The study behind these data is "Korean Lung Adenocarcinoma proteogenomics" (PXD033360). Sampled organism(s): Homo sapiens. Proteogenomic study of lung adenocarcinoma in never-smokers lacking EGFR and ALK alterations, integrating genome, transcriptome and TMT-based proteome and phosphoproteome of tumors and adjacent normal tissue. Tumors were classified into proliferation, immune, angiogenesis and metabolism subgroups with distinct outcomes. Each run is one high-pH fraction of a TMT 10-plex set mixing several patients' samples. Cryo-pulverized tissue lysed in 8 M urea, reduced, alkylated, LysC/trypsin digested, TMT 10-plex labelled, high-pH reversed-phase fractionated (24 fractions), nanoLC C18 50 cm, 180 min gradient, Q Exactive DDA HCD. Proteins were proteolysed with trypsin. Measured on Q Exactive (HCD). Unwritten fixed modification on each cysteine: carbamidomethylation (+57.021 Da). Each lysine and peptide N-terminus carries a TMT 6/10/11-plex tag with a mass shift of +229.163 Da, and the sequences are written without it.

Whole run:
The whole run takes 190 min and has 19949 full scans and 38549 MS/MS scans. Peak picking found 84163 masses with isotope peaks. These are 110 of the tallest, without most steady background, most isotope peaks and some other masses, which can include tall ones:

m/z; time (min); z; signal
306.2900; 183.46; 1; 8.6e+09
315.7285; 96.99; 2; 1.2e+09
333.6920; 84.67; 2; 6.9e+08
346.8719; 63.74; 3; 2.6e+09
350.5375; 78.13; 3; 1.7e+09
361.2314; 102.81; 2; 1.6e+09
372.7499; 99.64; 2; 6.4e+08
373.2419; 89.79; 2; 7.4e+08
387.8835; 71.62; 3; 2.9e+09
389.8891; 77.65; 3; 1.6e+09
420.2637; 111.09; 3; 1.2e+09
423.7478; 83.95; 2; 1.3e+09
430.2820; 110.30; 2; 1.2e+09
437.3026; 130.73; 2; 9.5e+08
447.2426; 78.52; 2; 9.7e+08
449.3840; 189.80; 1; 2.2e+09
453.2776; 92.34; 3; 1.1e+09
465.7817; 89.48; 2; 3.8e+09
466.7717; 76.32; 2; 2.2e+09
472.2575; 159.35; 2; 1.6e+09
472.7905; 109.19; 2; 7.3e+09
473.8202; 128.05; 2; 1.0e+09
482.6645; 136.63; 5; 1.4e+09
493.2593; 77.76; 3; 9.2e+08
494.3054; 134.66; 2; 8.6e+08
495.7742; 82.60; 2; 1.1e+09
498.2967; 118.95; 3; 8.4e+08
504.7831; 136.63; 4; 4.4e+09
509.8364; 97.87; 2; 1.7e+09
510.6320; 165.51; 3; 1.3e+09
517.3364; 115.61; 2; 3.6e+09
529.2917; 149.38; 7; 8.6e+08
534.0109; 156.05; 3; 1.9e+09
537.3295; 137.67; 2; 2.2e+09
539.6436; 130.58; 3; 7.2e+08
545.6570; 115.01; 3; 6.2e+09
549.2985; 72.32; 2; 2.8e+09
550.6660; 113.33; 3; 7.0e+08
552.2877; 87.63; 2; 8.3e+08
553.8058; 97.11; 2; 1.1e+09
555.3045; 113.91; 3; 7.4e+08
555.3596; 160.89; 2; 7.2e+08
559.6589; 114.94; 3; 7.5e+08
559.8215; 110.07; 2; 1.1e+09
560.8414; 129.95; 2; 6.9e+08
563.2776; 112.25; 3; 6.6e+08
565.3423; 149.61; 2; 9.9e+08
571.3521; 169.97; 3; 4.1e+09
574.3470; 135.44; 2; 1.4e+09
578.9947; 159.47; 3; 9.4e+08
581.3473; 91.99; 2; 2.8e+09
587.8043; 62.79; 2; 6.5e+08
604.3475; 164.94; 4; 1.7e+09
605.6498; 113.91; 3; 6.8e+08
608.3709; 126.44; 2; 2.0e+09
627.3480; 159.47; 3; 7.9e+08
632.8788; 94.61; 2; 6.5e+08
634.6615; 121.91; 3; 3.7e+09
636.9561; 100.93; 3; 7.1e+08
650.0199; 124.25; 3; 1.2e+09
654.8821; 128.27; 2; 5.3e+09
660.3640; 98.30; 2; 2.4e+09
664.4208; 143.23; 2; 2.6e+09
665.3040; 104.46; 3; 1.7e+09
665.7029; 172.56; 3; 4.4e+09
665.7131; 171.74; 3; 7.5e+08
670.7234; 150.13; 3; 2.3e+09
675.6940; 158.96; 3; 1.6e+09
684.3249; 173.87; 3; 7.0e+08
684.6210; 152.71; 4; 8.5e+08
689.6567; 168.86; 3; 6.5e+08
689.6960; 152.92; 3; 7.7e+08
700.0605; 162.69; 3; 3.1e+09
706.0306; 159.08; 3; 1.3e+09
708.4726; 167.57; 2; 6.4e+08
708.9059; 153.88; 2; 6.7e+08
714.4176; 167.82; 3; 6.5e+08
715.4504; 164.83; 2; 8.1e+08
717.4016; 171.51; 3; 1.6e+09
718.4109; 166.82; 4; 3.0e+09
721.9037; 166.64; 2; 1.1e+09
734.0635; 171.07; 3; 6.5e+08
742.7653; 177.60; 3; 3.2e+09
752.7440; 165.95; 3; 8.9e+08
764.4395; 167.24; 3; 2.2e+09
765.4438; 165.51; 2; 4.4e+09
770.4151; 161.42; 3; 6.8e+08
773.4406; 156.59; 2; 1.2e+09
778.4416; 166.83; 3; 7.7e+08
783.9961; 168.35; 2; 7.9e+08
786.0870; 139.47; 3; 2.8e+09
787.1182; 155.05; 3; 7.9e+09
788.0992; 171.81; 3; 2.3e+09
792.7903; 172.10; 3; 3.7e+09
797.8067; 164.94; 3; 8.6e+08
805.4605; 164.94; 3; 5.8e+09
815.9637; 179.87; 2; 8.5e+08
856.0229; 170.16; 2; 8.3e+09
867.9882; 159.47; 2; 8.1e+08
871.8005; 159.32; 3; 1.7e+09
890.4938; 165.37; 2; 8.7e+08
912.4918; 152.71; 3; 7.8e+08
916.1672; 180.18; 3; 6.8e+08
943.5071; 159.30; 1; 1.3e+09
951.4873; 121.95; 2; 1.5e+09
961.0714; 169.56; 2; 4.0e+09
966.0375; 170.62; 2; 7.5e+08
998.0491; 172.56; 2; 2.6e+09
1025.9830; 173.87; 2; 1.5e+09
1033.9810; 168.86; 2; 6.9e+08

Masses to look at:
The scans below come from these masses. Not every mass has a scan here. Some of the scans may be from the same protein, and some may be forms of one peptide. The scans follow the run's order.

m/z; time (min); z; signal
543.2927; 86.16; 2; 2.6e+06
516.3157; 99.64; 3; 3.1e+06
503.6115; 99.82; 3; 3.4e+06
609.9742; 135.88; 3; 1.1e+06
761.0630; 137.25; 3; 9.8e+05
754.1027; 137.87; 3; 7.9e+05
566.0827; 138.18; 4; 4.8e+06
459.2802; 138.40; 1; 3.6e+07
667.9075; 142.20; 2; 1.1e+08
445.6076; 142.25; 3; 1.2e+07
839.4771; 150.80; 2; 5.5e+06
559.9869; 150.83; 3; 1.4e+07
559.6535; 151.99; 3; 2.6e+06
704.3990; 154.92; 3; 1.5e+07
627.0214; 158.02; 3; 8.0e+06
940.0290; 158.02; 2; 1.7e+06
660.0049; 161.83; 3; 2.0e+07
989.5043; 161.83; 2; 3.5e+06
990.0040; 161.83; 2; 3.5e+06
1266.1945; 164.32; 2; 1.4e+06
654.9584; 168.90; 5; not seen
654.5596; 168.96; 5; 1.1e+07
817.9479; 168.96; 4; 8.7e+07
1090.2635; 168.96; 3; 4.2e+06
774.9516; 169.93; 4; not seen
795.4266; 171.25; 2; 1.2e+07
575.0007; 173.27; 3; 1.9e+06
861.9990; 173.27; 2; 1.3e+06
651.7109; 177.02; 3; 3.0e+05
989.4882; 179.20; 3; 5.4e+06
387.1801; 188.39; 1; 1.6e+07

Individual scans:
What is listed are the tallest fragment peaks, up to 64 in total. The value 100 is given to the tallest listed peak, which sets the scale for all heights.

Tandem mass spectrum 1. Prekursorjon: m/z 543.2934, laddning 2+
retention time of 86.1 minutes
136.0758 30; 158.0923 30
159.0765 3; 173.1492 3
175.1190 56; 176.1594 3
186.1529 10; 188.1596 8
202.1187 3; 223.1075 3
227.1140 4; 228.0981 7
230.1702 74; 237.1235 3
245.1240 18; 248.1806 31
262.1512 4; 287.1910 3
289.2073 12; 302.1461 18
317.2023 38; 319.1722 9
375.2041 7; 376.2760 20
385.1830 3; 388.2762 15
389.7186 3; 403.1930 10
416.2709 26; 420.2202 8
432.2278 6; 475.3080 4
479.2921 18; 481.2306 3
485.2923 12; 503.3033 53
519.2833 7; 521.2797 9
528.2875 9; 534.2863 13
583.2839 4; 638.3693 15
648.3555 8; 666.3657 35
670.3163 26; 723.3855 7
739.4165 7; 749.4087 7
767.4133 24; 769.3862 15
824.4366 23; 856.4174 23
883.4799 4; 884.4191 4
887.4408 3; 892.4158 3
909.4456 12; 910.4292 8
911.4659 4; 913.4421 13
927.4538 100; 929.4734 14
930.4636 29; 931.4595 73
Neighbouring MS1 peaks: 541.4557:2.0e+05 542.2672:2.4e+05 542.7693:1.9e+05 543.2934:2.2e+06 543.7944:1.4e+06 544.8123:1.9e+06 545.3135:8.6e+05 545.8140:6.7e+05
Proposed sequence: SVSYTGSR [0.99]
Matched peaks: 136.0758 -> immonium Y | 158.0923 -> y(1)-NH3 | 159.0765 -> int TG | 175.1190 -> y(1) | 230.1702 -> cleaved tag | 245.1240 -> y(2)-NH3 | 262.1512 -> y(2) | 289.2073 -> a(1) | 302.1461 -> y(3)-NH3 | 317.2023 -> b(1) | 319.1722 -> y(3) | 388.2762 -> a(2) | 403.1930 -> y(4)-NH3 | 416.2709 -> b(2) | 420.2202 -> y(4) | 475.3080 -> a(3) | 485.2923 -> b(3)-H2O | 503.3033 -> b(3) | 534.2863 -> parent-H2O++ | 583.2839 -> y(5) | 638.3693 -> a(4) | 648.3555 -> b(4)-H2O | 666.3657 -> b(4) | 670.3163 -> y(6) | 739.4165 -> a(5) | 749.4087 -> b(5)-H2O | 767.4133 -> b(5) | 769.3862 -> y(7) | 824.4366 -> b(6) | 911.4659 -> b(7)

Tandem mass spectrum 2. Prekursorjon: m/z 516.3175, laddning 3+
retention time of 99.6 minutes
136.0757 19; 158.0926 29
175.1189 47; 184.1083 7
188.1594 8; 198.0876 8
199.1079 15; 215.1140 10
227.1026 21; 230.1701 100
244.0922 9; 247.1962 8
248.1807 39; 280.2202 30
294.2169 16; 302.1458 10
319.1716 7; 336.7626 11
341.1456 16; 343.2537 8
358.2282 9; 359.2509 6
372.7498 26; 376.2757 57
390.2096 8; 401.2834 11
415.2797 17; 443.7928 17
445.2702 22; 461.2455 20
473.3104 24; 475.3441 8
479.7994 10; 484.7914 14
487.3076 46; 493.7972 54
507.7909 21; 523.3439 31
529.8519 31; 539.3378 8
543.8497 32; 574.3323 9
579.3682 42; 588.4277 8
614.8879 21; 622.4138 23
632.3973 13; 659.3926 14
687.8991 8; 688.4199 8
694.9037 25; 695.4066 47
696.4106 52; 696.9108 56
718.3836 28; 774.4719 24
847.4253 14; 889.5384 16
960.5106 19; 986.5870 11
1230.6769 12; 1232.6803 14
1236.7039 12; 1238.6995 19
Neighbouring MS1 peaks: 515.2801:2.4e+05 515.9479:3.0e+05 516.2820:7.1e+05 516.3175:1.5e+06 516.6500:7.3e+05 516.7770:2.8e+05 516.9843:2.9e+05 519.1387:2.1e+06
Proposed sequence: KLEGSIAASGR [0.99]
Matched peaks: 158.0926 -> y(1)-NH3 | 175.1189 -> y(1) | 215.1140 -> y(2)-NH3 | 230.1701 -> cleaved tag | 294.2169 -> b(1)++ | 302.1458 -> y(3)-NH3 | 319.1716 -> y(3) | 390.2096 -> y(4) | 415.2797 -> b(3)++ | 443.7928 -> b(4)++ | 461.2455 -> y(5) | 487.3076 -> b(5)++ | 543.8497 -> b(6)++ | 574.3323 -> y(6) | 579.3682 -> b(7)++ | 614.8879 -> b(8)++ | 718.3836 -> y(8) | 847.4253 -> y(9) | 960.5106 -> y(10)

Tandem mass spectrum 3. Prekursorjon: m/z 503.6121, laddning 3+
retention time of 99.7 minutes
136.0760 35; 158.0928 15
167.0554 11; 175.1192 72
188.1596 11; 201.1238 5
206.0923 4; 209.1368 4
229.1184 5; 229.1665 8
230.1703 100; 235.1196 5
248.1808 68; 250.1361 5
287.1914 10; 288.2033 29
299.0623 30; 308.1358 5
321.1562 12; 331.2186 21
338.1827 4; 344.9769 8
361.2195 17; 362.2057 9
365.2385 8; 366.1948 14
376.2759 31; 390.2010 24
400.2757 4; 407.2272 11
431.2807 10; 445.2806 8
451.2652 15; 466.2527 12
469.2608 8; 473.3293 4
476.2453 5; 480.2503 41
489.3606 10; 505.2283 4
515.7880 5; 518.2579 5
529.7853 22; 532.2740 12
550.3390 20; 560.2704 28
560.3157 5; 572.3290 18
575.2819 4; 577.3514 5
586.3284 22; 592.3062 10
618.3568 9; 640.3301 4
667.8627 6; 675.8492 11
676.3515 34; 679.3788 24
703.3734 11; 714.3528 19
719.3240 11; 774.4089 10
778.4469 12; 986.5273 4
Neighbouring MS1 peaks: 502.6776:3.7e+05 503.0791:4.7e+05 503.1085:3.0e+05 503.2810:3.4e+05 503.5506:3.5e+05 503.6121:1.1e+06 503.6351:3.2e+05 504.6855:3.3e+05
Proposed sequence: CQGRVEVLYR [0.99]
Matched peaks: 136.0760 -> immonium Y | 158.0928 -> y(1)-NH3 | 175.1192 -> y(1) | 230.1703 -> cleaved tag | 321.1562 -> y(2)-NH3 | 338.1827 -> y(2) | 362.2057 -> a(1) | 366.1948 -> b(4)++ | 390.2010 -> b(1) | 451.2652 -> y(3) | 480.2503 -> b(6)++ | 518.2579 -> b(2) | 529.7853 -> b(7)++ | 550.3390 -> y(4) | 560.3157 -> y(9)++ | 575.2819 -> b(3) | 586.3284 -> b(8)++ | 667.8627 -> b(9)++ | 679.3788 -> y(5) | 714.3528 -> b(4)-NH3 | 778.4469 -> y(6)

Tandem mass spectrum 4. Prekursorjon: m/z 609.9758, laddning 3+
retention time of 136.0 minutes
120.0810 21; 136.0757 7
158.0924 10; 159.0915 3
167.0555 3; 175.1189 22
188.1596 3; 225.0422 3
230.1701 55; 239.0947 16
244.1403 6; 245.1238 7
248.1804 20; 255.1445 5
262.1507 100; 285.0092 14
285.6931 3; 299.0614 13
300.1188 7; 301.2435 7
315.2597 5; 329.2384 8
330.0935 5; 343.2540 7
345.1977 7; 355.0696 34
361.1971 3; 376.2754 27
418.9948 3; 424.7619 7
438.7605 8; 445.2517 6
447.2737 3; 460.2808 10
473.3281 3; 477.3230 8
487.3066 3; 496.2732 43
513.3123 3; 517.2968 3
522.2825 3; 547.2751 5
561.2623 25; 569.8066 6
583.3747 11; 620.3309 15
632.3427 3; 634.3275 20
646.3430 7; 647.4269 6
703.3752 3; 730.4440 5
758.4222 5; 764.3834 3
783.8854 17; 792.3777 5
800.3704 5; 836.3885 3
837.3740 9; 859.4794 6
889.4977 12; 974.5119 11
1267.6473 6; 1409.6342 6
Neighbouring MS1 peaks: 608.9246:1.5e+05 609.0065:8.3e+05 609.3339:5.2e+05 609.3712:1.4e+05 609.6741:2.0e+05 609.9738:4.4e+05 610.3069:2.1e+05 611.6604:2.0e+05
Proposed sequence: LTRFEDFEPSDSR [0.99]
Matched peaks: 120.0810 -> immonium F | 158.0924 -> y(1)-NH3 | 175.1189 -> y(1) | 230.1701 -> cleaved tag | 244.1403 -> y(2)-H2O | 245.1238 -> y(2)-NH3 | 262.1507 -> y(2) | 300.1188 -> int PSD | 315.2597 -> a(1) | 343.2540 -> b(1) | 438.7605 -> b(5)++ | 496.2732 -> b(6)++ | 561.2623 -> y(5) | 569.8066 -> b(7)++ | 583.3747 -> b(3)-NH3 | 634.3275 -> b(8)++ | 730.4440 -> b(4)-NH3 | 783.8854 -> b(11)++ | 837.3740 -> y(7) | 859.4794 -> b(5)-NH3 | 974.5119 -> b(6)-NH3 | 1267.6473 -> b(8)

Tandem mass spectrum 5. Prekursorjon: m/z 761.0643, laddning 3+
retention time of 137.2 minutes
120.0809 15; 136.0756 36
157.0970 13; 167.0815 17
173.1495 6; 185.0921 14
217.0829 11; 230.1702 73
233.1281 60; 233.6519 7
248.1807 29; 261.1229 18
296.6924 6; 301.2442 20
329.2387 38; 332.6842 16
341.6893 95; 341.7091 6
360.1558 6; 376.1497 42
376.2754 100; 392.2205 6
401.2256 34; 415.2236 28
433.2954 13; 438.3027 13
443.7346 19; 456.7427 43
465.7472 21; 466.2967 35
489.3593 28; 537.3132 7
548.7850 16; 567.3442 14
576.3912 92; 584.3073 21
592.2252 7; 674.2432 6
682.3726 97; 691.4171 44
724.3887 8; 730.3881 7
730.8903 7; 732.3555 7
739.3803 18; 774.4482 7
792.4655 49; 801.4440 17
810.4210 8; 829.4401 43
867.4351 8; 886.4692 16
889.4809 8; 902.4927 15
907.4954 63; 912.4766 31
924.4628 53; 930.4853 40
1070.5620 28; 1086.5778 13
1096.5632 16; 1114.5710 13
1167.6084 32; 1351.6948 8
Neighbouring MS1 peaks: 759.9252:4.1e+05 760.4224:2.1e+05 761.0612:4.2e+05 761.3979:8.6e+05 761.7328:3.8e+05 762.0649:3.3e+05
Proposed sequence: VHTDFTPSPYDTDSLK [0.99]
Matched peaks: 120.0809 -> immonium F | 136.0756 -> immonium Y | 157.0970 -> int PS-CO | 167.0815 -> int PS-H2O | 185.0921 -> int PS | 217.0829 -> int TD | 230.1702 -> cleaved tag | 233.1281 -> int PY-CO | 233.6519 -> b(2)++ | 261.1229 -> int PY | 301.2442 -> a(1) | 329.2387 -> b(1) | 332.6842 -> b(4)-H2O++ | 341.6893 -> b(4)++ | 376.1497 -> int PYD | 376.2754 -> y(1) | 415.2236 -> b(5)++ | 438.3027 -> a(2) | 456.7427 -> b(6)-H2O++ | 465.7472 -> b(6)++ | 466.2967 -> b(2) | 489.3593 -> y(2) | 548.7850 -> b(8)-H2O++ | 567.3442 -> b(3) | 576.3912 -> y(3) | 584.3073 -> y(8)++ | 592.2252 -> int PYDTD | 682.3726 -> b(4) | 691.4171 -> y(4) | 774.4482 -> y(5)-H2O | 792.4655 -> y(5) | 801.4440 -> a(5) | 829.4401 -> b(5) | 889.4809 -> y(6)-H2O | 902.4927 -> a(6) | 907.4954 -> y(6) | 912.4766 -> b(6)-H2O | 930.4853 -> b(6) | 1070.5620 -> y(7) | 1086.5778 -> a(8) | 1096.5632 -> b(8)-H2O | 1114.5710 -> b(8) | 1167.6084 -> y(8) | 1351.6948 -> y(10)

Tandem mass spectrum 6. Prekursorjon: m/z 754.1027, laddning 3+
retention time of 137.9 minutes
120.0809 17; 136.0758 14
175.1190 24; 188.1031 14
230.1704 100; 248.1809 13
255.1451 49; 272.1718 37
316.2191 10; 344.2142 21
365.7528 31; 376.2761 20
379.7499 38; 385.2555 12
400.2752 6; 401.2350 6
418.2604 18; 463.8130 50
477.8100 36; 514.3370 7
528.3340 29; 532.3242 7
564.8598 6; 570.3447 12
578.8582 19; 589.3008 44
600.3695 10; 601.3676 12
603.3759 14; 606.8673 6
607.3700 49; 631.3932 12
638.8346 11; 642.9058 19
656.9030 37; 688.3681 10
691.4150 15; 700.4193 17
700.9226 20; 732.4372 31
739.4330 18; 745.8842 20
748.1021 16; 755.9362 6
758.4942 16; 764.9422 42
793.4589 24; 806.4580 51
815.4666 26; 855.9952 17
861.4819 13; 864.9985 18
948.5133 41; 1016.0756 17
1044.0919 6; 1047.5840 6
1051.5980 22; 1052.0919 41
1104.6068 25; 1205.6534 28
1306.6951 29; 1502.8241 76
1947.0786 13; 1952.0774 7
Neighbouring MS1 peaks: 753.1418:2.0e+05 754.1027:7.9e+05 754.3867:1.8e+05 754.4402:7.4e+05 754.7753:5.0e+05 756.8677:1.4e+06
Proposed sequence: NGKPVTTGVSETVFLPR [0.90]
Matched peaks: 120.0809 -> immonium F | 175.1190 -> y(1) | 230.1704 -> cleaved tag | 255.1451 -> y(2)-NH3 | 272.1718 -> y(2) | 316.2191 -> a(1) | 344.2142 -> b(1) | 379.7499 -> b(3)++ | 385.2555 -> y(3) | 401.2350 -> b(2) | 477.8100 -> b(5)++ | 528.3340 -> b(6)++ | 532.3242 -> y(4) | 570.3447 -> b(7)-NH3++ | 578.8582 -> b(7)++ | 607.3700 -> b(8)++ | 631.3932 -> y(5) | 656.9030 -> b(9)++ | 691.4150 -> b(10)-H2O++ | 700.4193 -> b(10)++ | 700.9226 -> b(10)++ iso1 | 732.4372 -> y(6) | 748.1021 -> parent-H2O+++ | 755.9362 -> b(11)-H2O++ | 758.4942 -> b(3) | 764.9422 -> b(11)++ | 806.4580 -> b(12)-H2O++ | 815.4666 -> b(12)++ | 855.9952 -> b(13)-H2O++ | 861.4819 -> y(7) | 864.9985 -> b(13)++ | 948.5133 -> y(8) | 1047.5840 -> y(9) | 1104.6068 -> y(10) | 1205.6534 -> y(11) | 1306.6951 -> y(12) | 1502.8241 -> y(14)

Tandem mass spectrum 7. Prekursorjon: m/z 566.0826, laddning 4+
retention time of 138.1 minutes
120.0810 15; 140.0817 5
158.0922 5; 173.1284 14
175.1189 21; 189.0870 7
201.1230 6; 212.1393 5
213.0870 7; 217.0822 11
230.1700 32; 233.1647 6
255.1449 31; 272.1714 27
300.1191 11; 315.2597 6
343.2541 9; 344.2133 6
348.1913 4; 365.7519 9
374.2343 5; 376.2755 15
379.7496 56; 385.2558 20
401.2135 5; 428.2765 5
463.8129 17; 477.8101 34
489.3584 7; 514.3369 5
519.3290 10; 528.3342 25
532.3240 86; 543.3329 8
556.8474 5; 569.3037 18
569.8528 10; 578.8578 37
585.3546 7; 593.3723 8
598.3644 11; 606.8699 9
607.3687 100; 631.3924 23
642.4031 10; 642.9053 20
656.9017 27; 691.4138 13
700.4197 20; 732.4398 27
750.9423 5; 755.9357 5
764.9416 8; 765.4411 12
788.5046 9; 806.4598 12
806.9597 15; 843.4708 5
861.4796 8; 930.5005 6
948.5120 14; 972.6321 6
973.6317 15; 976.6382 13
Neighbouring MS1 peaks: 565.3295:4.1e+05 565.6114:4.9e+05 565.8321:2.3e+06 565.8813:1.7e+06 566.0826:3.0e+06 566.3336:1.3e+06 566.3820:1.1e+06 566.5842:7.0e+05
Proposed sequence: NGKPVTTGVSETVFLPR selected as M+1 [0.99]
Matched peaks: 120.0810 -> immonium F | 158.0922 -> y(1)-NH3 | 173.1284 -> int VT-CO | 175.1189 -> y(1) | 189.0870 -> int SE-CO | 201.1230 -> int VT | 217.0822 -> int SE | 230.1700 -> cleaved tag | 255.1449 -> y(2)-NH3 | 272.1714 -> y(2) | 344.2133 -> b(1) | 348.1913 -> int TVF | 379.7496 -> b(3)++ | 385.2558 -> y(3) | 428.2765 -> b(4)++ | 477.8101 -> b(5)++ | 519.3290 -> b(6)-H2O++ | 528.3342 -> b(6)++ | 532.3240 -> y(4) | 569.8528 -> b(7)-H2O++ | 578.8578 -> b(7)++ | 598.3644 -> b(8)-H2O++ | 607.3687 -> b(8)++ | 631.3924 -> y(5) | 656.9017 -> b(9)++ | 691.4138 -> b(10)-H2O++ | 700.4197 -> b(10)++ | 732.4398 -> y(6) | 755.9357 -> b(11)-H2O++ | 764.9416 -> b(11)++ | 765.4411 -> b(11)++ iso1 | 806.4598 -> b(12)-H2O++ | 806.9597 -> b(12)-H2O++ iso1 | 843.4708 -> y(7)-H2O | 861.4796 -> y(7) | 930.5005 -> y(8)-H2O | 948.5120 -> y(8)

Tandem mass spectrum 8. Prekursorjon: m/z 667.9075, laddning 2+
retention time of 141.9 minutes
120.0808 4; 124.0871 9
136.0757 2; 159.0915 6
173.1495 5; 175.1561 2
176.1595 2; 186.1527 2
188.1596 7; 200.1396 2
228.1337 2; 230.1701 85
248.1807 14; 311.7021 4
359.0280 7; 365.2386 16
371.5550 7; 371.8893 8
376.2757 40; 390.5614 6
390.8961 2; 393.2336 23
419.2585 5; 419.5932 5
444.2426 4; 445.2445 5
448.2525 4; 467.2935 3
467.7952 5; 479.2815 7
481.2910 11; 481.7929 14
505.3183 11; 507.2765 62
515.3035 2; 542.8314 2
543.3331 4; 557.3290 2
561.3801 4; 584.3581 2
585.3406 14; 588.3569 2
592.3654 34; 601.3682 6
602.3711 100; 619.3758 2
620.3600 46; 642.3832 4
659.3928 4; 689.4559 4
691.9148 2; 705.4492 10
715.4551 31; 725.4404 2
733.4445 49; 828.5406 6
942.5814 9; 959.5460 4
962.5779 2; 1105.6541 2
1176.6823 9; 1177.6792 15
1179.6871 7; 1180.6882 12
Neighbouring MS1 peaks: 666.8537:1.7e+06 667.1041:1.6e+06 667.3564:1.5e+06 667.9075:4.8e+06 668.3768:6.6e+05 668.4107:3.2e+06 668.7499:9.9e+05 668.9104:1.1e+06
Proposed sequence: YNLLPEK [0.50] / YNILPEK [0.50]
Leucine and isoleucine cannot be told apart here.
Matched peaks (first sequence): 136.0757 -> immonium Y | 200.1396 -> int NL-CO | 228.1337 -> int NL | 230.1701 -> cleaved tag | 365.2386 -> a(1) | 376.2757 -> y(1) | 393.2336 -> b(1) | 479.2815 -> a(2) | 505.3183 -> y(2) | 507.2765 -> b(2) | 584.3581 -> y(3)-H2O | 585.3406 -> y(3)-NH3 | 592.3654 -> a(3) | 602.3711 -> y(3) | 620.3600 -> b(3) | 659.3928 -> parent-NH3++ | 705.4492 -> a(4) | 715.4551 -> y(4) | 733.4445 -> b(4) | 828.5406 -> y(5) | 942.5814 -> y(6) | 959.5460 -> b(6)

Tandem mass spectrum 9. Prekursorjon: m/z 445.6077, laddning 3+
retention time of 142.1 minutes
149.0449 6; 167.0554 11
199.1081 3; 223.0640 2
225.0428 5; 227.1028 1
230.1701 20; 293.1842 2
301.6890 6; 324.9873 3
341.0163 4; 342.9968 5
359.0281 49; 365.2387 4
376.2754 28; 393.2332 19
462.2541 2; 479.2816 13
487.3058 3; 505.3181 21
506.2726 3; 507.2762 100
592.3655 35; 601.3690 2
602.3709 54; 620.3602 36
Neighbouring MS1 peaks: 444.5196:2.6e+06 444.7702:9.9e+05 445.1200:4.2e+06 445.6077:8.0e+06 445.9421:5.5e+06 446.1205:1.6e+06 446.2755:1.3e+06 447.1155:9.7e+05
Proposed sequence: YNLLPEK [0.50] / YNILPEK [0.50]
Leucine and isoleucine cannot be told apart here.
Matched peaks (first sequence): 199.1081 -> int PE-CO | 227.1028 -> int PE | 230.1701 -> cleaved tag | 301.6890 -> y(3)++ | 365.2387 -> a(1) | 376.2754 -> y(1) | 393.2332 -> b(1) | 479.2816 -> a(2) | 487.3058 -> y(2)-H2O | 505.3181 -> y(2) | 507.2762 -> b(2) | 592.3655 -> a(3) | 602.3709 -> y(3) | 620.3602 -> b(3)

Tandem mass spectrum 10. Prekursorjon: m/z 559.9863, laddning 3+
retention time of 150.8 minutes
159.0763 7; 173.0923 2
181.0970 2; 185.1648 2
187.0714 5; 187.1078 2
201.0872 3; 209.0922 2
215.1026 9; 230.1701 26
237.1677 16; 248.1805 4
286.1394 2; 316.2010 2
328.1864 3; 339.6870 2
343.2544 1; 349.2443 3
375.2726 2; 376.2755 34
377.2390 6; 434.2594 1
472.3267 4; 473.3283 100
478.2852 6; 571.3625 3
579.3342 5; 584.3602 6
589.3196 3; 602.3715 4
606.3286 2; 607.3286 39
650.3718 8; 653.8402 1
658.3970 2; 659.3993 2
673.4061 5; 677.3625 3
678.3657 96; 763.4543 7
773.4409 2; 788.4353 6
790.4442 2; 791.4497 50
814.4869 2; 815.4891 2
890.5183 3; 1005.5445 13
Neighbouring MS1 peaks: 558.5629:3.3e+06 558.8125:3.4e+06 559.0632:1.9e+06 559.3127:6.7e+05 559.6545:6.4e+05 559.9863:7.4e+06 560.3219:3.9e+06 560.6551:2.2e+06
Proposed sequence: FTEAIVDAEPK [0.99]
Matched peaks: 159.0763 -> int DA-CO | 173.0923 -> int EA-CO | 187.0714 -> int DA | 187.1078 -> int VD-CO | 201.0872 -> int EA | 215.1026 -> int VD | 230.1701 -> cleaved tag | 237.1677 -> y(2)++ | 286.1394 -> int VDA | 328.1864 -> int IVD | 349.2443 -> a(1) | 376.2755 -> y(1) | 377.2390 -> b(1) | 473.3283 -> y(2) | 478.2852 -> b(2) | 579.3342 -> a(3) | 584.3602 -> y(3)-H2O | 589.3196 -> b(3)-H2O | 602.3715 -> y(3) | 607.3286 -> b(3) | 650.3718 -> a(4) | 673.4061 -> y(4) | 678.3657 -> b(4) | 763.4543 -> a(5) | 773.4409 -> b(5)-H2O | 788.4353 -> y(5) | 791.4497 -> b(5) | 890.5183 -> b(6) | 1005.5445 -> b(7)

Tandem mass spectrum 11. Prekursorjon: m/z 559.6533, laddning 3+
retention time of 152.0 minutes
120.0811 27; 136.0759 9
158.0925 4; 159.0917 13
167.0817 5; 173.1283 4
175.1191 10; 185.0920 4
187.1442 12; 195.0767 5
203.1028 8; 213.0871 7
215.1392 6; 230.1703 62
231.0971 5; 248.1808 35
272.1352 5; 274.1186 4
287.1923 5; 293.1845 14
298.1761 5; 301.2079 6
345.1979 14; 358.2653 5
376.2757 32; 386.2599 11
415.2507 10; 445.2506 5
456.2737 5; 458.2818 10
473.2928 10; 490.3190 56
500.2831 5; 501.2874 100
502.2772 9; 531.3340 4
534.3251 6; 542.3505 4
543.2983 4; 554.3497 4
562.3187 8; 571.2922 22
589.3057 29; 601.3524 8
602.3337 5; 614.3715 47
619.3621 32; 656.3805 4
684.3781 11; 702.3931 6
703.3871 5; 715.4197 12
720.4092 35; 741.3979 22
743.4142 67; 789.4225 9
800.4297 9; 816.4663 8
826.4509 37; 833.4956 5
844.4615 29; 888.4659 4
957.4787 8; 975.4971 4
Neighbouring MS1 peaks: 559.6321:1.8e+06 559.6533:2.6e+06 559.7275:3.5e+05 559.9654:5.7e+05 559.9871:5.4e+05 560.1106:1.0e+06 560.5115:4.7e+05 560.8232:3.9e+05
Proposed sequence: GVDLETLTENK [0.99]
Matched peaks: 187.1442 -> int TL-CO | 203.1028 -> int ET-CO | 213.0871 -> int ET-H2O | 215.1392 -> int TL | 230.1703 -> cleaved tag | 231.0971 -> int ET | 287.1923 -> b(1) | 358.2653 -> a(2) | 376.2757 -> y(1) | 386.2599 -> b(2) | 473.2928 -> a(3) | 490.3190 -> y(2) | 501.2874 -> b(3) | 601.3524 -> y(3)-H2O | 602.3337 -> y(3)-NH3 | 614.3715 -> b(4) | 619.3621 -> y(3) | 702.3931 -> y(4)-H2O | 703.3871 -> y(4)-NH3 | 715.4197 -> a(5) | 720.4092 -> y(4) | 743.4142 -> b(5) | 816.4663 -> y(5)-NH3 | 826.4509 -> b(6)-H2O | 833.4956 -> y(5) | 844.4615 -> b(6)

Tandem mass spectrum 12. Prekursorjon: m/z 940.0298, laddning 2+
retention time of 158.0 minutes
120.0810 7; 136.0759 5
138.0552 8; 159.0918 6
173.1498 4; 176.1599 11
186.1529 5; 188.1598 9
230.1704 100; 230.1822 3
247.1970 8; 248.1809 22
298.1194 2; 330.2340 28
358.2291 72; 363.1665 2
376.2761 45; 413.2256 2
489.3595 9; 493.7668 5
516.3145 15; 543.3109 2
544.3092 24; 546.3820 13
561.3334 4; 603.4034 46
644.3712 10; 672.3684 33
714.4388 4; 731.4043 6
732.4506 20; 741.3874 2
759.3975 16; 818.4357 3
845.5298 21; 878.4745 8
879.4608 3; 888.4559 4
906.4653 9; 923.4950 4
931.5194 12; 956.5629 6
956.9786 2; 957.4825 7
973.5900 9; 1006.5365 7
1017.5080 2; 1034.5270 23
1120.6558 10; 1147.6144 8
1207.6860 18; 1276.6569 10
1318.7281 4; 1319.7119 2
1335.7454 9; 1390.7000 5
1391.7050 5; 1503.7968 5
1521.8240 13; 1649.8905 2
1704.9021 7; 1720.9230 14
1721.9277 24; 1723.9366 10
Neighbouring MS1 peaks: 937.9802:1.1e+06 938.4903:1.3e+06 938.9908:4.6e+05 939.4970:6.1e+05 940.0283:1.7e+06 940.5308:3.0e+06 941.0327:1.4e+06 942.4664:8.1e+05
Proposed sequence: QWQSFQLEGGLK [0.99]
Matched peaks: 120.0810 -> immonium F | 159.0918 -> immonium W | 230.1704 -> cleaved tag | 330.2340 -> a(1) | 358.2291 -> b(1) | 363.1665 -> int QSF | 376.2761 -> y(1) | 489.3595 -> y(2) | 516.3145 -> a(2) | 544.3092 -> b(2) | 546.3820 -> y(3) | 603.4034 -> y(4) | 644.3712 -> a(3) | 672.3684 -> b(3) | 714.4388 -> y(5)-H2O | 731.4043 -> a(4) | 732.4506 -> y(5) | 741.3874 -> b(4)-H2O | 759.3975 -> b(4) | 845.5298 -> y(6) | 878.4745 -> a(5) | 888.4559 -> b(5)-H2O | 906.4653 -> b(5) | 931.5194 -> parent-NH3++ | 956.5629 -> y(7)-NH3 | 973.5900 -> y(7) | 1006.5365 -> a(6) | 1017.5080 -> b(6)-NH3 | 1034.5270 -> b(6) | 1120.6558 -> y(8) | 1147.6144 -> b(7) | 1207.6860 -> y(9) | 1276.6569 -> b(8) | 1318.7281 -> y(10)-NH3 | 1335.7454 -> y(10) | 1390.7000 -> b(10) | 1391.7050 -> b(10) iso1 | 1503.7968 -> b(11) | 1521.8240 -> y(11)

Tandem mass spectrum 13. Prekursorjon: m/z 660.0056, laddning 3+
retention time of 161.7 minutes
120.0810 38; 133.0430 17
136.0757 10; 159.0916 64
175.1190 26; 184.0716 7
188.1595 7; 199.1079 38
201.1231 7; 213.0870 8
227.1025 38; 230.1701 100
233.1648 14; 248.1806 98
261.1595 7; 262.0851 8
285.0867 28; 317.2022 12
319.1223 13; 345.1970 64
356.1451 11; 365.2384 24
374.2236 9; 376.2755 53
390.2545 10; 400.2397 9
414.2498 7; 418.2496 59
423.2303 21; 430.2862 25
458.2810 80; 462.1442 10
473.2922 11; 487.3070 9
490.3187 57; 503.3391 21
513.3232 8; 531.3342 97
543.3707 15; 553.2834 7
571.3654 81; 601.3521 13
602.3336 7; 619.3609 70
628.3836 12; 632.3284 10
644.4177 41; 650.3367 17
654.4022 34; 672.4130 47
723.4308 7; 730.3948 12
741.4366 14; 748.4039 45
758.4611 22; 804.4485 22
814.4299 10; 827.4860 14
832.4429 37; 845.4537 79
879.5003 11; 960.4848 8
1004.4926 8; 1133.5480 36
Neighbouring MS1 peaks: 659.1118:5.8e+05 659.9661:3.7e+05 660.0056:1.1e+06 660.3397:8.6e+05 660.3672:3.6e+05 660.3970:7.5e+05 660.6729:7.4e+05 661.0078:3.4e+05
Proposed sequence: DLLTCWDPEENK [0.99]
Matched peaks: 133.0430 -> immonium C(cam) | 159.0916 -> immonium W | 199.1079 -> int PE-CO | 213.0870 -> int DP | 227.1025 -> int PE | 230.1701 -> cleaved tag | 262.0851 -> int TC | 317.2022 -> a(1) | 345.1970 -> b(1) | 356.1451 -> int PEE | 376.2755 -> y(1) | 423.2303 -> y(5)++ | 430.2862 -> a(2) | 458.2810 -> b(2) | 462.1442 -> int CWD | 473.2922 -> y(2)-NH3 | 490.3187 -> y(2) | 543.3707 -> a(3) | 571.3654 -> b(3) | 601.3521 -> y(3)-H2O | 602.3336 -> y(3)-NH3 | 619.3609 -> y(3) | 644.4177 -> a(4) | 654.4022 -> b(4)-H2O | 672.4130 -> b(4) | 730.3948 -> y(4)-H2O | 748.4039 -> y(4) | 804.4485 -> a(5) | 814.4299 -> b(5)-H2O | 832.4429 -> b(5) | 845.4537 -> y(5) | 960.4848 -> y(6) | 1133.5480 -> b(7)

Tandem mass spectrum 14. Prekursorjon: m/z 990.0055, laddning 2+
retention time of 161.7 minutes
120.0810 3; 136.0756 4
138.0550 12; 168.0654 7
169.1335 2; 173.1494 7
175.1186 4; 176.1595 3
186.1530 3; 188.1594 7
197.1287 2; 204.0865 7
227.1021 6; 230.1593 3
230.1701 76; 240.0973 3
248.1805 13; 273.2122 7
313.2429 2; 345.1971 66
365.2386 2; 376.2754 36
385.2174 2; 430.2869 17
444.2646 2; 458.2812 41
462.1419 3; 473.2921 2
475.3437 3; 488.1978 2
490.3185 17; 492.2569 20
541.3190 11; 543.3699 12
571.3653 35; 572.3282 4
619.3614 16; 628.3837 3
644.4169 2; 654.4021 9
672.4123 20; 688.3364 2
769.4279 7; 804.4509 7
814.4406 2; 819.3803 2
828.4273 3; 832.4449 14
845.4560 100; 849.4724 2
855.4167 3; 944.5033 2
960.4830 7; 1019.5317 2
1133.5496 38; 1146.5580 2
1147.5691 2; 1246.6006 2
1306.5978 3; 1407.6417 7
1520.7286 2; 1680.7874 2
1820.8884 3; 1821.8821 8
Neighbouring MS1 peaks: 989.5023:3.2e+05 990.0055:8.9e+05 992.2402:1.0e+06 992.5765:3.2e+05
Proposed sequence: DLLTCWDPEENK selected as M+1 [0.99]
Matched peaks: 227.1021 -> int PE | 230.1701 -> cleaved tag | 345.1971 -> b(1) | 376.2754 -> y(1) | 430.2869 -> a(2) | 458.2812 -> b(2) | 462.1419 -> int CWD | 473.2921 -> y(2)-NH3 | 490.3185 -> y(2) | 543.3699 -> a(3) | 571.3653 -> b(3) | 619.3614 -> y(3) | 644.4169 -> a(4) | 654.4021 -> b(4)-H2O | 672.4123 -> b(4) | 804.4509 -> a(5) | 814.4406 -> b(5)-H2O | 828.4273 -> y(5)-NH3 | 832.4449 -> b(5) | 845.4560 -> y(5) | 960.4830 -> y(6) | 1133.5496 -> b(7) | 1146.5580 -> y(7) | 1147.5691 -> y(7) iso1 | 1306.5978 -> y(8) | 1407.6417 -> y(9) | 1520.7286 -> y(10)

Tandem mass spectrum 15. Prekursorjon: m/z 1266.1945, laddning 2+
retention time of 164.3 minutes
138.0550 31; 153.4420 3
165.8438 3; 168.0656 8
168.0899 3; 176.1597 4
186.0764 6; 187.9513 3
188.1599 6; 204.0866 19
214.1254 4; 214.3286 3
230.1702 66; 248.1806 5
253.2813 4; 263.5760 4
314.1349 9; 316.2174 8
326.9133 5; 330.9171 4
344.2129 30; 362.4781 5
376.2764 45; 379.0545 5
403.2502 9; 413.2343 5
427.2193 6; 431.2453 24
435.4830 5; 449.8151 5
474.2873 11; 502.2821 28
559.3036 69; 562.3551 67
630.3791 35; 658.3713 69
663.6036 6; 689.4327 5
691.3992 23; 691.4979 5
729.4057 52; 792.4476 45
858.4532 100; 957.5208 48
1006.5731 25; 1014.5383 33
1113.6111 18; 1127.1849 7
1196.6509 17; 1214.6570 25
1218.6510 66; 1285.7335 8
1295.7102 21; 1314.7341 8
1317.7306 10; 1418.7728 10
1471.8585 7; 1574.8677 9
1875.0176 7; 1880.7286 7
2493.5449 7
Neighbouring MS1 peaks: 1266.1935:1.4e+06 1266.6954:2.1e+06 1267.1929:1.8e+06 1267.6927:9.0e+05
Proposed sequence: NSAGVAEVGVTVPDTITEWK [0.99]
Matched peaks: 230.1702 -> cleaved tag | 314.1349 -> int PDT | 316.2174 -> a(1) | 344.2129 -> b(1) | 376.2764 -> y(1) | 403.2502 -> a(2) | 413.2343 -> b(2)-H2O | 427.2193 -> int PDTI | 431.2453 -> b(2) | 474.2873 -> a(3) | 502.2821 -> b(3) | 559.3036 -> b(4) | 562.3551 -> y(2) | 630.3791 -> a(5) | 658.3713 -> b(5) | 691.3992 -> y(3) | 729.4057 -> b(6) | 792.4476 -> y(4) | 858.4532 -> b(7) | 957.5208 -> b(8) | 1006.5731 -> y(6) | 1014.5383 -> b(9) | 1113.6111 -> b(10) | 1196.6509 -> b(11)-H2O | 1214.6570 -> b(11) | 1218.6510 -> y(8) | 1295.7102 -> b(12)-H2O | 1317.7306 -> y(9) | 1418.7728 -> y(10) | 1574.8677 -> y(12)

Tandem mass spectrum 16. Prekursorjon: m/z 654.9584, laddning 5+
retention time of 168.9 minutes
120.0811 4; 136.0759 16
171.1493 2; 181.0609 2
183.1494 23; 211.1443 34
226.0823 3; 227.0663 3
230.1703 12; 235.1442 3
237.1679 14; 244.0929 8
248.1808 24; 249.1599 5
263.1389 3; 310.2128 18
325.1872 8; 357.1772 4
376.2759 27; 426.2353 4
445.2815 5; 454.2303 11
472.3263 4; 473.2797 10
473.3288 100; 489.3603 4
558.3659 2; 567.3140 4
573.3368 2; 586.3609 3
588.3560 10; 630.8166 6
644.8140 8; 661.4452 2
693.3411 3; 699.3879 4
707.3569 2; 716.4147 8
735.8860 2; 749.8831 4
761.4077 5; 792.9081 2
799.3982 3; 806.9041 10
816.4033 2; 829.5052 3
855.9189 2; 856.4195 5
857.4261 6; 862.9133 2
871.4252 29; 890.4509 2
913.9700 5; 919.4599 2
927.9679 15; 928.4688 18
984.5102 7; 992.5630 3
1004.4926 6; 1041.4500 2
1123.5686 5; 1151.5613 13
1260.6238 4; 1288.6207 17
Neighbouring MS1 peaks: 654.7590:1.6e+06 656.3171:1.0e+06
Proposed sequence: VVSMDENFHPLNELIPLVYIQDPK selected as M+2 [0.99]
Matched peaks: 120.0811 -> immonium F | 136.0759 -> immonium Y | 183.1494 -> int PL-CO | 211.1443 -> int PL | 226.0823 -> int EN-H2O | 230.1703 -> cleaved tag | 235.1442 -> int VY-CO | 237.1679 -> y(2)++ | 244.0929 -> int EN | 263.1389 -> int VY | 310.2128 -> int PLV | 325.1872 -> int PLN | 357.1772 -> int LNE | 376.2759 -> y(1) | 454.2303 -> int PLNE | 473.2797 -> int PLVY | 473.3288 -> y(2) | 567.3140 -> int PLNEL | 586.3609 -> int PLVYI | 588.3560 -> y(3) | 644.8140 -> b(9)++ | 693.3411 -> b(10)++ | 699.3879 -> y(4)-NH3 | 716.4147 -> y(4) | 749.8831 -> b(11)++ | 761.4077 -> b(5) | 806.9041 -> b(12)++ | 829.5052 -> y(5) | 862.9133 -> b(13)-NH3++ | 871.4252 -> b(13)++ | 890.4509 -> b(6) | 919.4599 -> b(14)-NH3++ | 927.9679 -> b(14)++ | 928.4688 -> b(14)++ iso1 | 984.5102 -> b(15)++ | 992.5630 -> y(6) | 1004.4926 -> b(7) | 1123.5686 -> a(8) | 1151.5613 -> b(8) | 1260.6238 -> a(9) | 1288.6207 -> b(9)

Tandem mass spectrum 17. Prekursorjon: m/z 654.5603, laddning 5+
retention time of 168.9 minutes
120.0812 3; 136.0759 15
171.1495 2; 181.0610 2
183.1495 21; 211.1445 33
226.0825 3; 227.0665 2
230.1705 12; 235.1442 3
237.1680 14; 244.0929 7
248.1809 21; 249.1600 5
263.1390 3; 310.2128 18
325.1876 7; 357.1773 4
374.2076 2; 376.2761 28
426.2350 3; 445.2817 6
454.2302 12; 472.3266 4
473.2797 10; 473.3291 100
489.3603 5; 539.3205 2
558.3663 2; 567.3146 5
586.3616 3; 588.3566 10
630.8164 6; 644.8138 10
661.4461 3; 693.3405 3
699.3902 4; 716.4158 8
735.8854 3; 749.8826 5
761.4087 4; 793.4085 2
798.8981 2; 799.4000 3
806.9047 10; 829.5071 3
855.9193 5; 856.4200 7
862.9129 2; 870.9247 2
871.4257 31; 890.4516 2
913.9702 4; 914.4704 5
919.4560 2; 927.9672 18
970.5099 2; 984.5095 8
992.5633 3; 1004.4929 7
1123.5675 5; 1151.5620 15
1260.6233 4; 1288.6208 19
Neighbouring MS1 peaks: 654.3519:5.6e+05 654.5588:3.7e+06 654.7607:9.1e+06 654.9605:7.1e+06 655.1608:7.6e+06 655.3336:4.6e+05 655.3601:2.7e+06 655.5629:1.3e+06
Proposed sequence: VVSMDENFHPLNELIPLVYIQDPK [0.99]
Matched peaks: 120.0812 -> immonium F | 136.0759 -> immonium Y | 183.1495 -> int PL-CO | 211.1445 -> int PL | 226.0825 -> int EN-H2O | 230.1705 -> cleaved tag | 235.1442 -> int VY-CO | 237.1680 -> y(2)++ | 244.0929 -> int EN | 263.1390 -> int VY | 310.2128 -> int PLV | 325.1876 -> int PLN | 357.1773 -> int LNE | 376.2761 -> y(1) | 454.2302 -> int PLNE | 473.2797 -> int PLVY | 473.3291 -> y(2) | 567.3146 -> int PLNEL | 586.3616 -> int PLVYI | 588.3566 -> y(3) | 644.8138 -> b(9)++ | 693.3405 -> b(10)++ | 699.3902 -> y(4)-NH3 | 716.4158 -> y(4) | 749.8826 -> b(11)++ | 761.4087 -> b(5) | 806.9047 -> b(12)++ | 829.5071 -> y(5) | 862.9129 -> b(13)-NH3++ | 871.4257 -> b(13)++ | 890.4516 -> b(6) | 919.4560 -> b(14)-NH3++ | 927.9672 -> b(14)++ | 984.5095 -> b(15)++ | 992.5633 -> y(6) | 1004.4929 -> b(7) | 1123.5675 -> a(8) | 1151.5620 -> b(8) | 1260.6233 -> a(9) | 1288.6208 -> b(9)

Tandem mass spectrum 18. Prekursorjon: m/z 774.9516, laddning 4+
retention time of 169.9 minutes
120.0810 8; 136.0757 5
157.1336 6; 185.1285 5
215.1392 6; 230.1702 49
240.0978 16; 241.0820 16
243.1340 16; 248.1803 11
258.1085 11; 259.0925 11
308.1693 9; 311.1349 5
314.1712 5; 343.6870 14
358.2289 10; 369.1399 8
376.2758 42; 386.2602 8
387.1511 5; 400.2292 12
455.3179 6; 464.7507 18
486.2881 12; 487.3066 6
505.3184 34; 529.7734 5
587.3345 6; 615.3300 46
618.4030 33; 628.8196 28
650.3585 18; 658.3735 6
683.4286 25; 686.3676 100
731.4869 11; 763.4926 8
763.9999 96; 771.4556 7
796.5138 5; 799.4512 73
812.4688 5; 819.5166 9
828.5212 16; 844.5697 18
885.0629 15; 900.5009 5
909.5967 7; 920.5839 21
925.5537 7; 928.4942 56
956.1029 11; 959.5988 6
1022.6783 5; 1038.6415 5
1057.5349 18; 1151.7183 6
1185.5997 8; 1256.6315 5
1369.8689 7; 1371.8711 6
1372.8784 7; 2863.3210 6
Proposed sequence: QQEALEEQAALEPKLDLLLEK selected as M+1 [0.99]
Matched peaks: 157.1336 -> int AL-CO | 185.1285 -> int AL | 215.1392 -> int LE-CO | 230.1702 -> cleaved tag | 240.0978 -> int QE-H2O | 241.0820 -> int EE-H2O | 243.1340 -> int LE | 258.1085 -> int QE | 259.0925 -> int EE | 314.1712 -> int EAL | 358.2289 -> b(1) | 369.1399 -> int EEQ-H2O | 376.2758 -> y(1) | 387.1511 -> int EEQ | 455.3179 -> int PK | 486.2881 -> b(2) | 487.3066 -> y(2)-H2O | 505.3184 -> y(2) | 587.3345 -> a(3) | 615.3300 -> b(3) | 618.4030 -> y(3) | 658.3735 -> a(4) | 683.4286 -> int PKLD | 686.3676 -> b(4) | 731.4869 -> y(4) | 763.9999 -> y(9)++ | 771.4556 -> a(5) | 796.5138 -> int PKLDL | 799.4512 -> b(5) | 819.5166 -> y(10)-H2O++ | 828.5212 -> y(10)++ | 844.5697 -> y(5) | 885.0629 -> y(11)++ | 900.5009 -> a(6) | 909.5967 -> int PKLDLL | 920.5839 -> y(12)++ | 928.4942 -> b(6) | 956.1029 -> y(13)++ | 959.5988 -> y(6) | 1057.5349 -> b(7) | 1185.5997 -> b(8) | 1256.6315 -> b(9)

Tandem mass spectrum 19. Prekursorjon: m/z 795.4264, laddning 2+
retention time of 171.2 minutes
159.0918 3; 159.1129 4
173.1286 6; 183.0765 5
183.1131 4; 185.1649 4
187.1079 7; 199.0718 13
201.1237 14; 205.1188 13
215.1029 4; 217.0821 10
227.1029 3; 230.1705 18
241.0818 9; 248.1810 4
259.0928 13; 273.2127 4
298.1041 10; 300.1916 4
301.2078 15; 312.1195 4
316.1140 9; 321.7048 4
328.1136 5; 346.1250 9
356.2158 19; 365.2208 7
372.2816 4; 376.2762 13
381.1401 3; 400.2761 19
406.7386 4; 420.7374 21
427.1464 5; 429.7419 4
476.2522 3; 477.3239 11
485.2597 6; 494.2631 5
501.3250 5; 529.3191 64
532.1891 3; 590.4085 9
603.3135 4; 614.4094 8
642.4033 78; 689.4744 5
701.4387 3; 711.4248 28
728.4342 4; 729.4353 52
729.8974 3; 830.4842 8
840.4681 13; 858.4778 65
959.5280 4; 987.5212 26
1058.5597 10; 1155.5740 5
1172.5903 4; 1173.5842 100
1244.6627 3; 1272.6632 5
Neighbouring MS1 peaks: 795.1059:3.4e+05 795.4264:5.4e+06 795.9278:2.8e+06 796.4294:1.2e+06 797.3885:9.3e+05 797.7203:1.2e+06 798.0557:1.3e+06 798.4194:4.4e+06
Proposed sequence: AVELSEEADVLSV [0.99]
Matched peaks: 173.1286 -> int LS-CO | 183.1131 -> int LS-H2O | 187.1079 -> y(2)-H2O | 199.0718 -> int SE-H2O | 201.1237 -> int LS | 205.1188 -> y(2) | 215.1029 -> int DV | 217.0821 -> int SE | 230.1705 -> cleaved tag | 241.0818 -> int EE-H2O | 259.0928 -> int EE | 273.2127 -> a(1) | 298.1041 -> int EAD-H2O | 300.1916 -> y(3)-H2O | 301.2078 -> b(1) | 316.1140 -> int EAD | 328.1136 -> int SEE-H2O | 346.1250 -> int SEE | 372.2816 -> a(2) | 400.2761 -> b(2) | 501.3250 -> a(3) | 529.3191 -> b(3) | 614.4094 -> a(4) | 642.4033 -> b(4) | 701.4387 -> a(5) | 711.4248 -> b(5)-H2O | 729.4353 -> b(5) | 830.4842 -> a(6) | 840.4681 -> b(6)-H2O | 858.4778 -> b(6) | 959.5280 -> a(7) | 987.5212 -> b(7) | 1058.5597 -> b(8) | 1155.5740 -> b(9)-H2O | 1173.5842 -> b(9) | 1244.6627 -> a(10) | 1272.6632 -> b(10)

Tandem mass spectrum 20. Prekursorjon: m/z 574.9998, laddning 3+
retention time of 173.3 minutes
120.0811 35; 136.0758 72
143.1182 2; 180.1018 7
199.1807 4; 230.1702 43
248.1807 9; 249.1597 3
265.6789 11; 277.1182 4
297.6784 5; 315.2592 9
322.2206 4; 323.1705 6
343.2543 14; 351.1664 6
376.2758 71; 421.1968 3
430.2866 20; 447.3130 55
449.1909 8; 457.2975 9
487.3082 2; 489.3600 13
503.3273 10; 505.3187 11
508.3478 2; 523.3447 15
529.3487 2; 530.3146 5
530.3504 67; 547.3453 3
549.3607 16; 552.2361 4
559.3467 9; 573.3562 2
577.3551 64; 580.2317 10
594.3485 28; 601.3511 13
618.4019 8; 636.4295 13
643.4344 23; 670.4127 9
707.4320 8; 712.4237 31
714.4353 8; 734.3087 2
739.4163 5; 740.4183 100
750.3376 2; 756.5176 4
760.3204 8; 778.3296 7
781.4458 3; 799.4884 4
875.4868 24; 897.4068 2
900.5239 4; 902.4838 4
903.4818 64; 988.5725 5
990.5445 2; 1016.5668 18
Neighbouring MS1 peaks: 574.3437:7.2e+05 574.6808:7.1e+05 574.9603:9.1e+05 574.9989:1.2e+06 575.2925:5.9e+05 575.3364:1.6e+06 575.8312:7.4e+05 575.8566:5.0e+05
Proposed sequence: LSFYYLIM[Oxidation]AK [0.99]
Matched peaks: 120.0811 -> immonium F | 136.0758 -> immonium Y | 230.1702 -> cleaved tag | 265.6789 -> y(3)-CH4SO++ | 297.6784 -> y(3)++ | 315.2592 -> a(1) | 343.2543 -> b(1) | 376.2758 -> y(1) | 430.2866 -> b(2) | 447.3130 -> y(2) | 530.3504 -> y(3)-CH4SO | 549.3607 -> a(3) | 559.3467 -> b(3)-H2O | 577.3551 -> b(3) | 594.3485 -> y(3) | 643.4344 -> y(4)-CH4SO | 707.4320 -> y(4) | 712.4237 -> a(4) | 740.4183 -> b(4) | 756.5176 -> y(5)-CH4SO | 875.4868 -> a(5) | 903.4818 -> b(5) | 988.5725 -> a(6) | 1016.5668 -> b(6)

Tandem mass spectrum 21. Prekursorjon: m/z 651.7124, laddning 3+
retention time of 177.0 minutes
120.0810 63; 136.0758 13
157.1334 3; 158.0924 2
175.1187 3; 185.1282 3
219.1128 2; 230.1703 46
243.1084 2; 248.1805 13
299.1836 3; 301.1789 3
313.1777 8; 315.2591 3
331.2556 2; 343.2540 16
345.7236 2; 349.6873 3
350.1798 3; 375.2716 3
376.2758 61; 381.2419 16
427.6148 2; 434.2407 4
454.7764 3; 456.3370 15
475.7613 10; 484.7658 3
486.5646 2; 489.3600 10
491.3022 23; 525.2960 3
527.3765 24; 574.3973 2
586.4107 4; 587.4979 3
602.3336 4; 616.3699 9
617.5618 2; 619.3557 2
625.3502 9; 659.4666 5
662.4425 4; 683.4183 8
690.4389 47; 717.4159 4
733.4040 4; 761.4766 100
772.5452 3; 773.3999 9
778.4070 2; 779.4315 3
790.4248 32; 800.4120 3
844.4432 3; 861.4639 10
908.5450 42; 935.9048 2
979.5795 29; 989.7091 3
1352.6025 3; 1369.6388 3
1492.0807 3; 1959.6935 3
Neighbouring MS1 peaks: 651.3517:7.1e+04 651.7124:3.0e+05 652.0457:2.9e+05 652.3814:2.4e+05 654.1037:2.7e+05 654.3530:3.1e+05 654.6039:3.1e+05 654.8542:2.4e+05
Proposed sequence: LLAYAFALAGNQDK [0.99]
Matched peaks: 120.0810 -> immonium F | 136.0758 -> immonium Y | 157.1334 -> int LA-CO | 185.1282 -> int LA | 219.1128 -> int AF | 230.1703 -> cleaved tag | 243.1084 -> int NQ | 301.1789 -> y(3)-H2O++ | 315.2591 -> a(1) | 343.2540 -> b(1) | 376.2758 -> y(1) | 456.3370 -> b(2) | 491.3022 -> y(2) | 527.3765 -> b(3) | 602.3336 -> y(3)-NH3 | 619.3557 -> y(3) | 662.4425 -> a(4) | 690.4389 -> b(4) | 733.4040 -> y(4) | 761.4766 -> b(5) | 773.3999 -> y(5)-NH3 | 790.4248 -> y(5) | 844.4432 -> y(6)-NH3 | 861.4639 -> y(6) | 908.5450 -> b(6) | 979.5795 -> b(7)

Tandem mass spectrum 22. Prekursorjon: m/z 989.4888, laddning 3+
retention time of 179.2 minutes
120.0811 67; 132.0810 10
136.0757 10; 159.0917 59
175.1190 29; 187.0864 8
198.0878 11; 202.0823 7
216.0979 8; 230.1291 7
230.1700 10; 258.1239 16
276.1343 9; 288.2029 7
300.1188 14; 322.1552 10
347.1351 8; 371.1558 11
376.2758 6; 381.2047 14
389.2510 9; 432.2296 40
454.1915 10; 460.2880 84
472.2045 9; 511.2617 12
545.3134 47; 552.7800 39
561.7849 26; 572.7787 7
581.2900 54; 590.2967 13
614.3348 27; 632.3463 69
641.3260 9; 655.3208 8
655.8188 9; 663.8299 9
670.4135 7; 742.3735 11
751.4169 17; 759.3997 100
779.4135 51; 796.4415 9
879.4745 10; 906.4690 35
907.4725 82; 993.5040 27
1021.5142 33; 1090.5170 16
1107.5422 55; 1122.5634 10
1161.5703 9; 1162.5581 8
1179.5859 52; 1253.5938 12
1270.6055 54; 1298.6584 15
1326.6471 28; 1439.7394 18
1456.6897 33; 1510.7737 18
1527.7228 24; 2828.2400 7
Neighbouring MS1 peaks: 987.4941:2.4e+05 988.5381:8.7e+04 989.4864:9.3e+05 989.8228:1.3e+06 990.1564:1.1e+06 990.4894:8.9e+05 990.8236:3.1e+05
Proposed sequence: SDISFQNTGFLAWYNSFPSDATLR [0.99]
Matched peaks: 120.0811 -> immonium F | 136.0757 -> immonium Y | 159.0917 -> immonium W | 175.1190 -> y(1) | 198.0878 -> int NT-H2O | 202.0823 -> int NS | 216.0979 -> int NT | 230.1291 -> int AW-CO | 230.1700 -> cleaved tag | 258.1239 -> int AW | 276.1343 -> int FQ | 288.2029 -> y(2) | 300.1188 -> int PSD | 371.1558 -> int PSDA | 389.2510 -> y(3) | 432.2296 -> b(2) | 460.2880 -> y(4) | 472.2045 -> int PSDAT | 545.3134 -> b(3) | 614.3348 -> b(4)-H2O | 632.3463 -> b(4) | 742.3735 -> y(7)-NH3 | 751.4169 -> a(5) | 759.3997 -> y(7) | 779.4135 -> b(5) | 879.4745 -> a(6) | 906.4690 -> y(8) | 907.4725 -> b(6) | 993.5040 -> y(9) | 1021.5142 -> b(7) | 1090.5170 -> y(10)-NH3 | 1107.5422 -> y(10) | 1122.5634 -> b(8) | 1161.5703 -> b(9)-H2O | 1162.5581 -> b(9)-NH3 | 1179.5859 -> b(9) | 1270.6055 -> y(11) | 1298.6584 -> a(10) | 1326.6471 -> b(10) | 1439.7394 -> b(11) | 1456.6897 -> y(12) | 1510.7737 -> b(12) | 1527.7228 -> y(13)

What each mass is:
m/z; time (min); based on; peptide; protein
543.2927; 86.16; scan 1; SVSYTGSR; A2M
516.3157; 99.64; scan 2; KLEGSIAASGR; SASH1
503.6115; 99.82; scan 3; CQGRVEVLYR; DMBT1
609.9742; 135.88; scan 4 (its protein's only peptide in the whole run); LTRFEDFEPSDSR; HECTD3 (rests on one peptide)
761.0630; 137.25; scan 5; VHTDFTPSPYDTDSLK; SASH1 (or a close relative)
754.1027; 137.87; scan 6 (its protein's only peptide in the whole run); NGKPVTTGVSETVFLPR; HLA-DRA (rests on one peptide)
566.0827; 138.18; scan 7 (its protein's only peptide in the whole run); NGKPVTTGVSETVFLPR selected as M+1; HLA-DRA (rests on one peptide)
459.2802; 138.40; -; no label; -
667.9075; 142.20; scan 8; YNLLPEK (I or L uncertain); A2M (or a close relative)
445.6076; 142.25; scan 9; YNLLPEK (I or L uncertain); A2M (or a close relative)
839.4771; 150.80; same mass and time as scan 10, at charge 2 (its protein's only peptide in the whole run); FTEAIVDAEPK; ABI3BP (rests on one peptide)
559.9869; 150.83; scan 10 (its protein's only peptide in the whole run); FTEAIVDAEPK; ABI3BP (rests on one peptide)
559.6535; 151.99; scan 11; GVDLETLTENK; SASH1
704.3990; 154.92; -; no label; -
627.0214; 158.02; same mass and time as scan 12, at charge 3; QWQSFQLEGGLK; A2M
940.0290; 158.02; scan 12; QWQSFQLEGGLK; A2M
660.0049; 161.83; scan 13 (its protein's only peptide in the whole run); DLLTCWDPEENK; HLA-DMB (rests on one peptide)
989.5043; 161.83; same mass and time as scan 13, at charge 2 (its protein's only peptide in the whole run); DLLTCWDPEENK; HLA-DMB (rests on one peptide)
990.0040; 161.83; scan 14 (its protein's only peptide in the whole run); DLLTCWDPEENK selected as M+1; HLA-DMB (rests on one peptide)
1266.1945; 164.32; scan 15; NSAGVAEVGVTVPDTITEWK; A2M
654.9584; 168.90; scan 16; VVSMDENFHPLNELIPLVYIQDPK selected as M+2; A2M
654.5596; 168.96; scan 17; VVSMDENFHPLNELIPLVYIQDPK; A2M
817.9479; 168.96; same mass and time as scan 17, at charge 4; VVSMDENFHPLNELIPLVYIQDPK; A2M
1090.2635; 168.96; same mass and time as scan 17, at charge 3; VVSMDENFHPLNELIPLVYIQDPK; A2M
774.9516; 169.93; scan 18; QQEALEEQAALEPKLDLLLEK selected as M+1; CDK5RAP3
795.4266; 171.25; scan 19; AVELSEEADVLSV; CDK5RAP3
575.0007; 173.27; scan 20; LSFYYLIM[Oxidation]AK; A2M
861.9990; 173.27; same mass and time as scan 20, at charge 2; LSFYYLIM[Oxidation]AK; A2M
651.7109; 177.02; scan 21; LLAYAFALAGNQDK; A2M
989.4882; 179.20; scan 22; SDISFQNTGFLAWYNSFPSDATLR; DMBT1
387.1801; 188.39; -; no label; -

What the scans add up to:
- Scans 1, 8, 9, 12, 15, 16, 17, 20 and 21: 7 peptides of Alpha-2-macroglobulin (A2M, P01023). These scans cover residues 148-171, 177-188, 493-502, 619-625, 747-766, 1149-1162 and 1366-1373 of its 1474 residues. 1 of the peptides could also come from a close relative.
- Scans 2, 5 and 11: 3 peptides of SAM and SH3 domain-containing protein 1 (SASH1, O94885). These scans cover residues 561-576, 910-920 and 1090-1100 of its 1247 residues. 1 of the peptides could also come from a close relative.
- Scans 3 and 22: 2 peptides of Scavenger receptor cysteine-rich domain-containing protein DMBT1 (DMBT1, Q9UGM3). These scans cover residues 372-381 and 1861-1884 of its 2413 residues.
- Scans 18 and 19: 2 peptides of CDK5 regulatory subunit-associated protein 3 (CDK5RAP3, Q96JB5). These scans cover residues 368-380 and 458-478 of its 506 residues.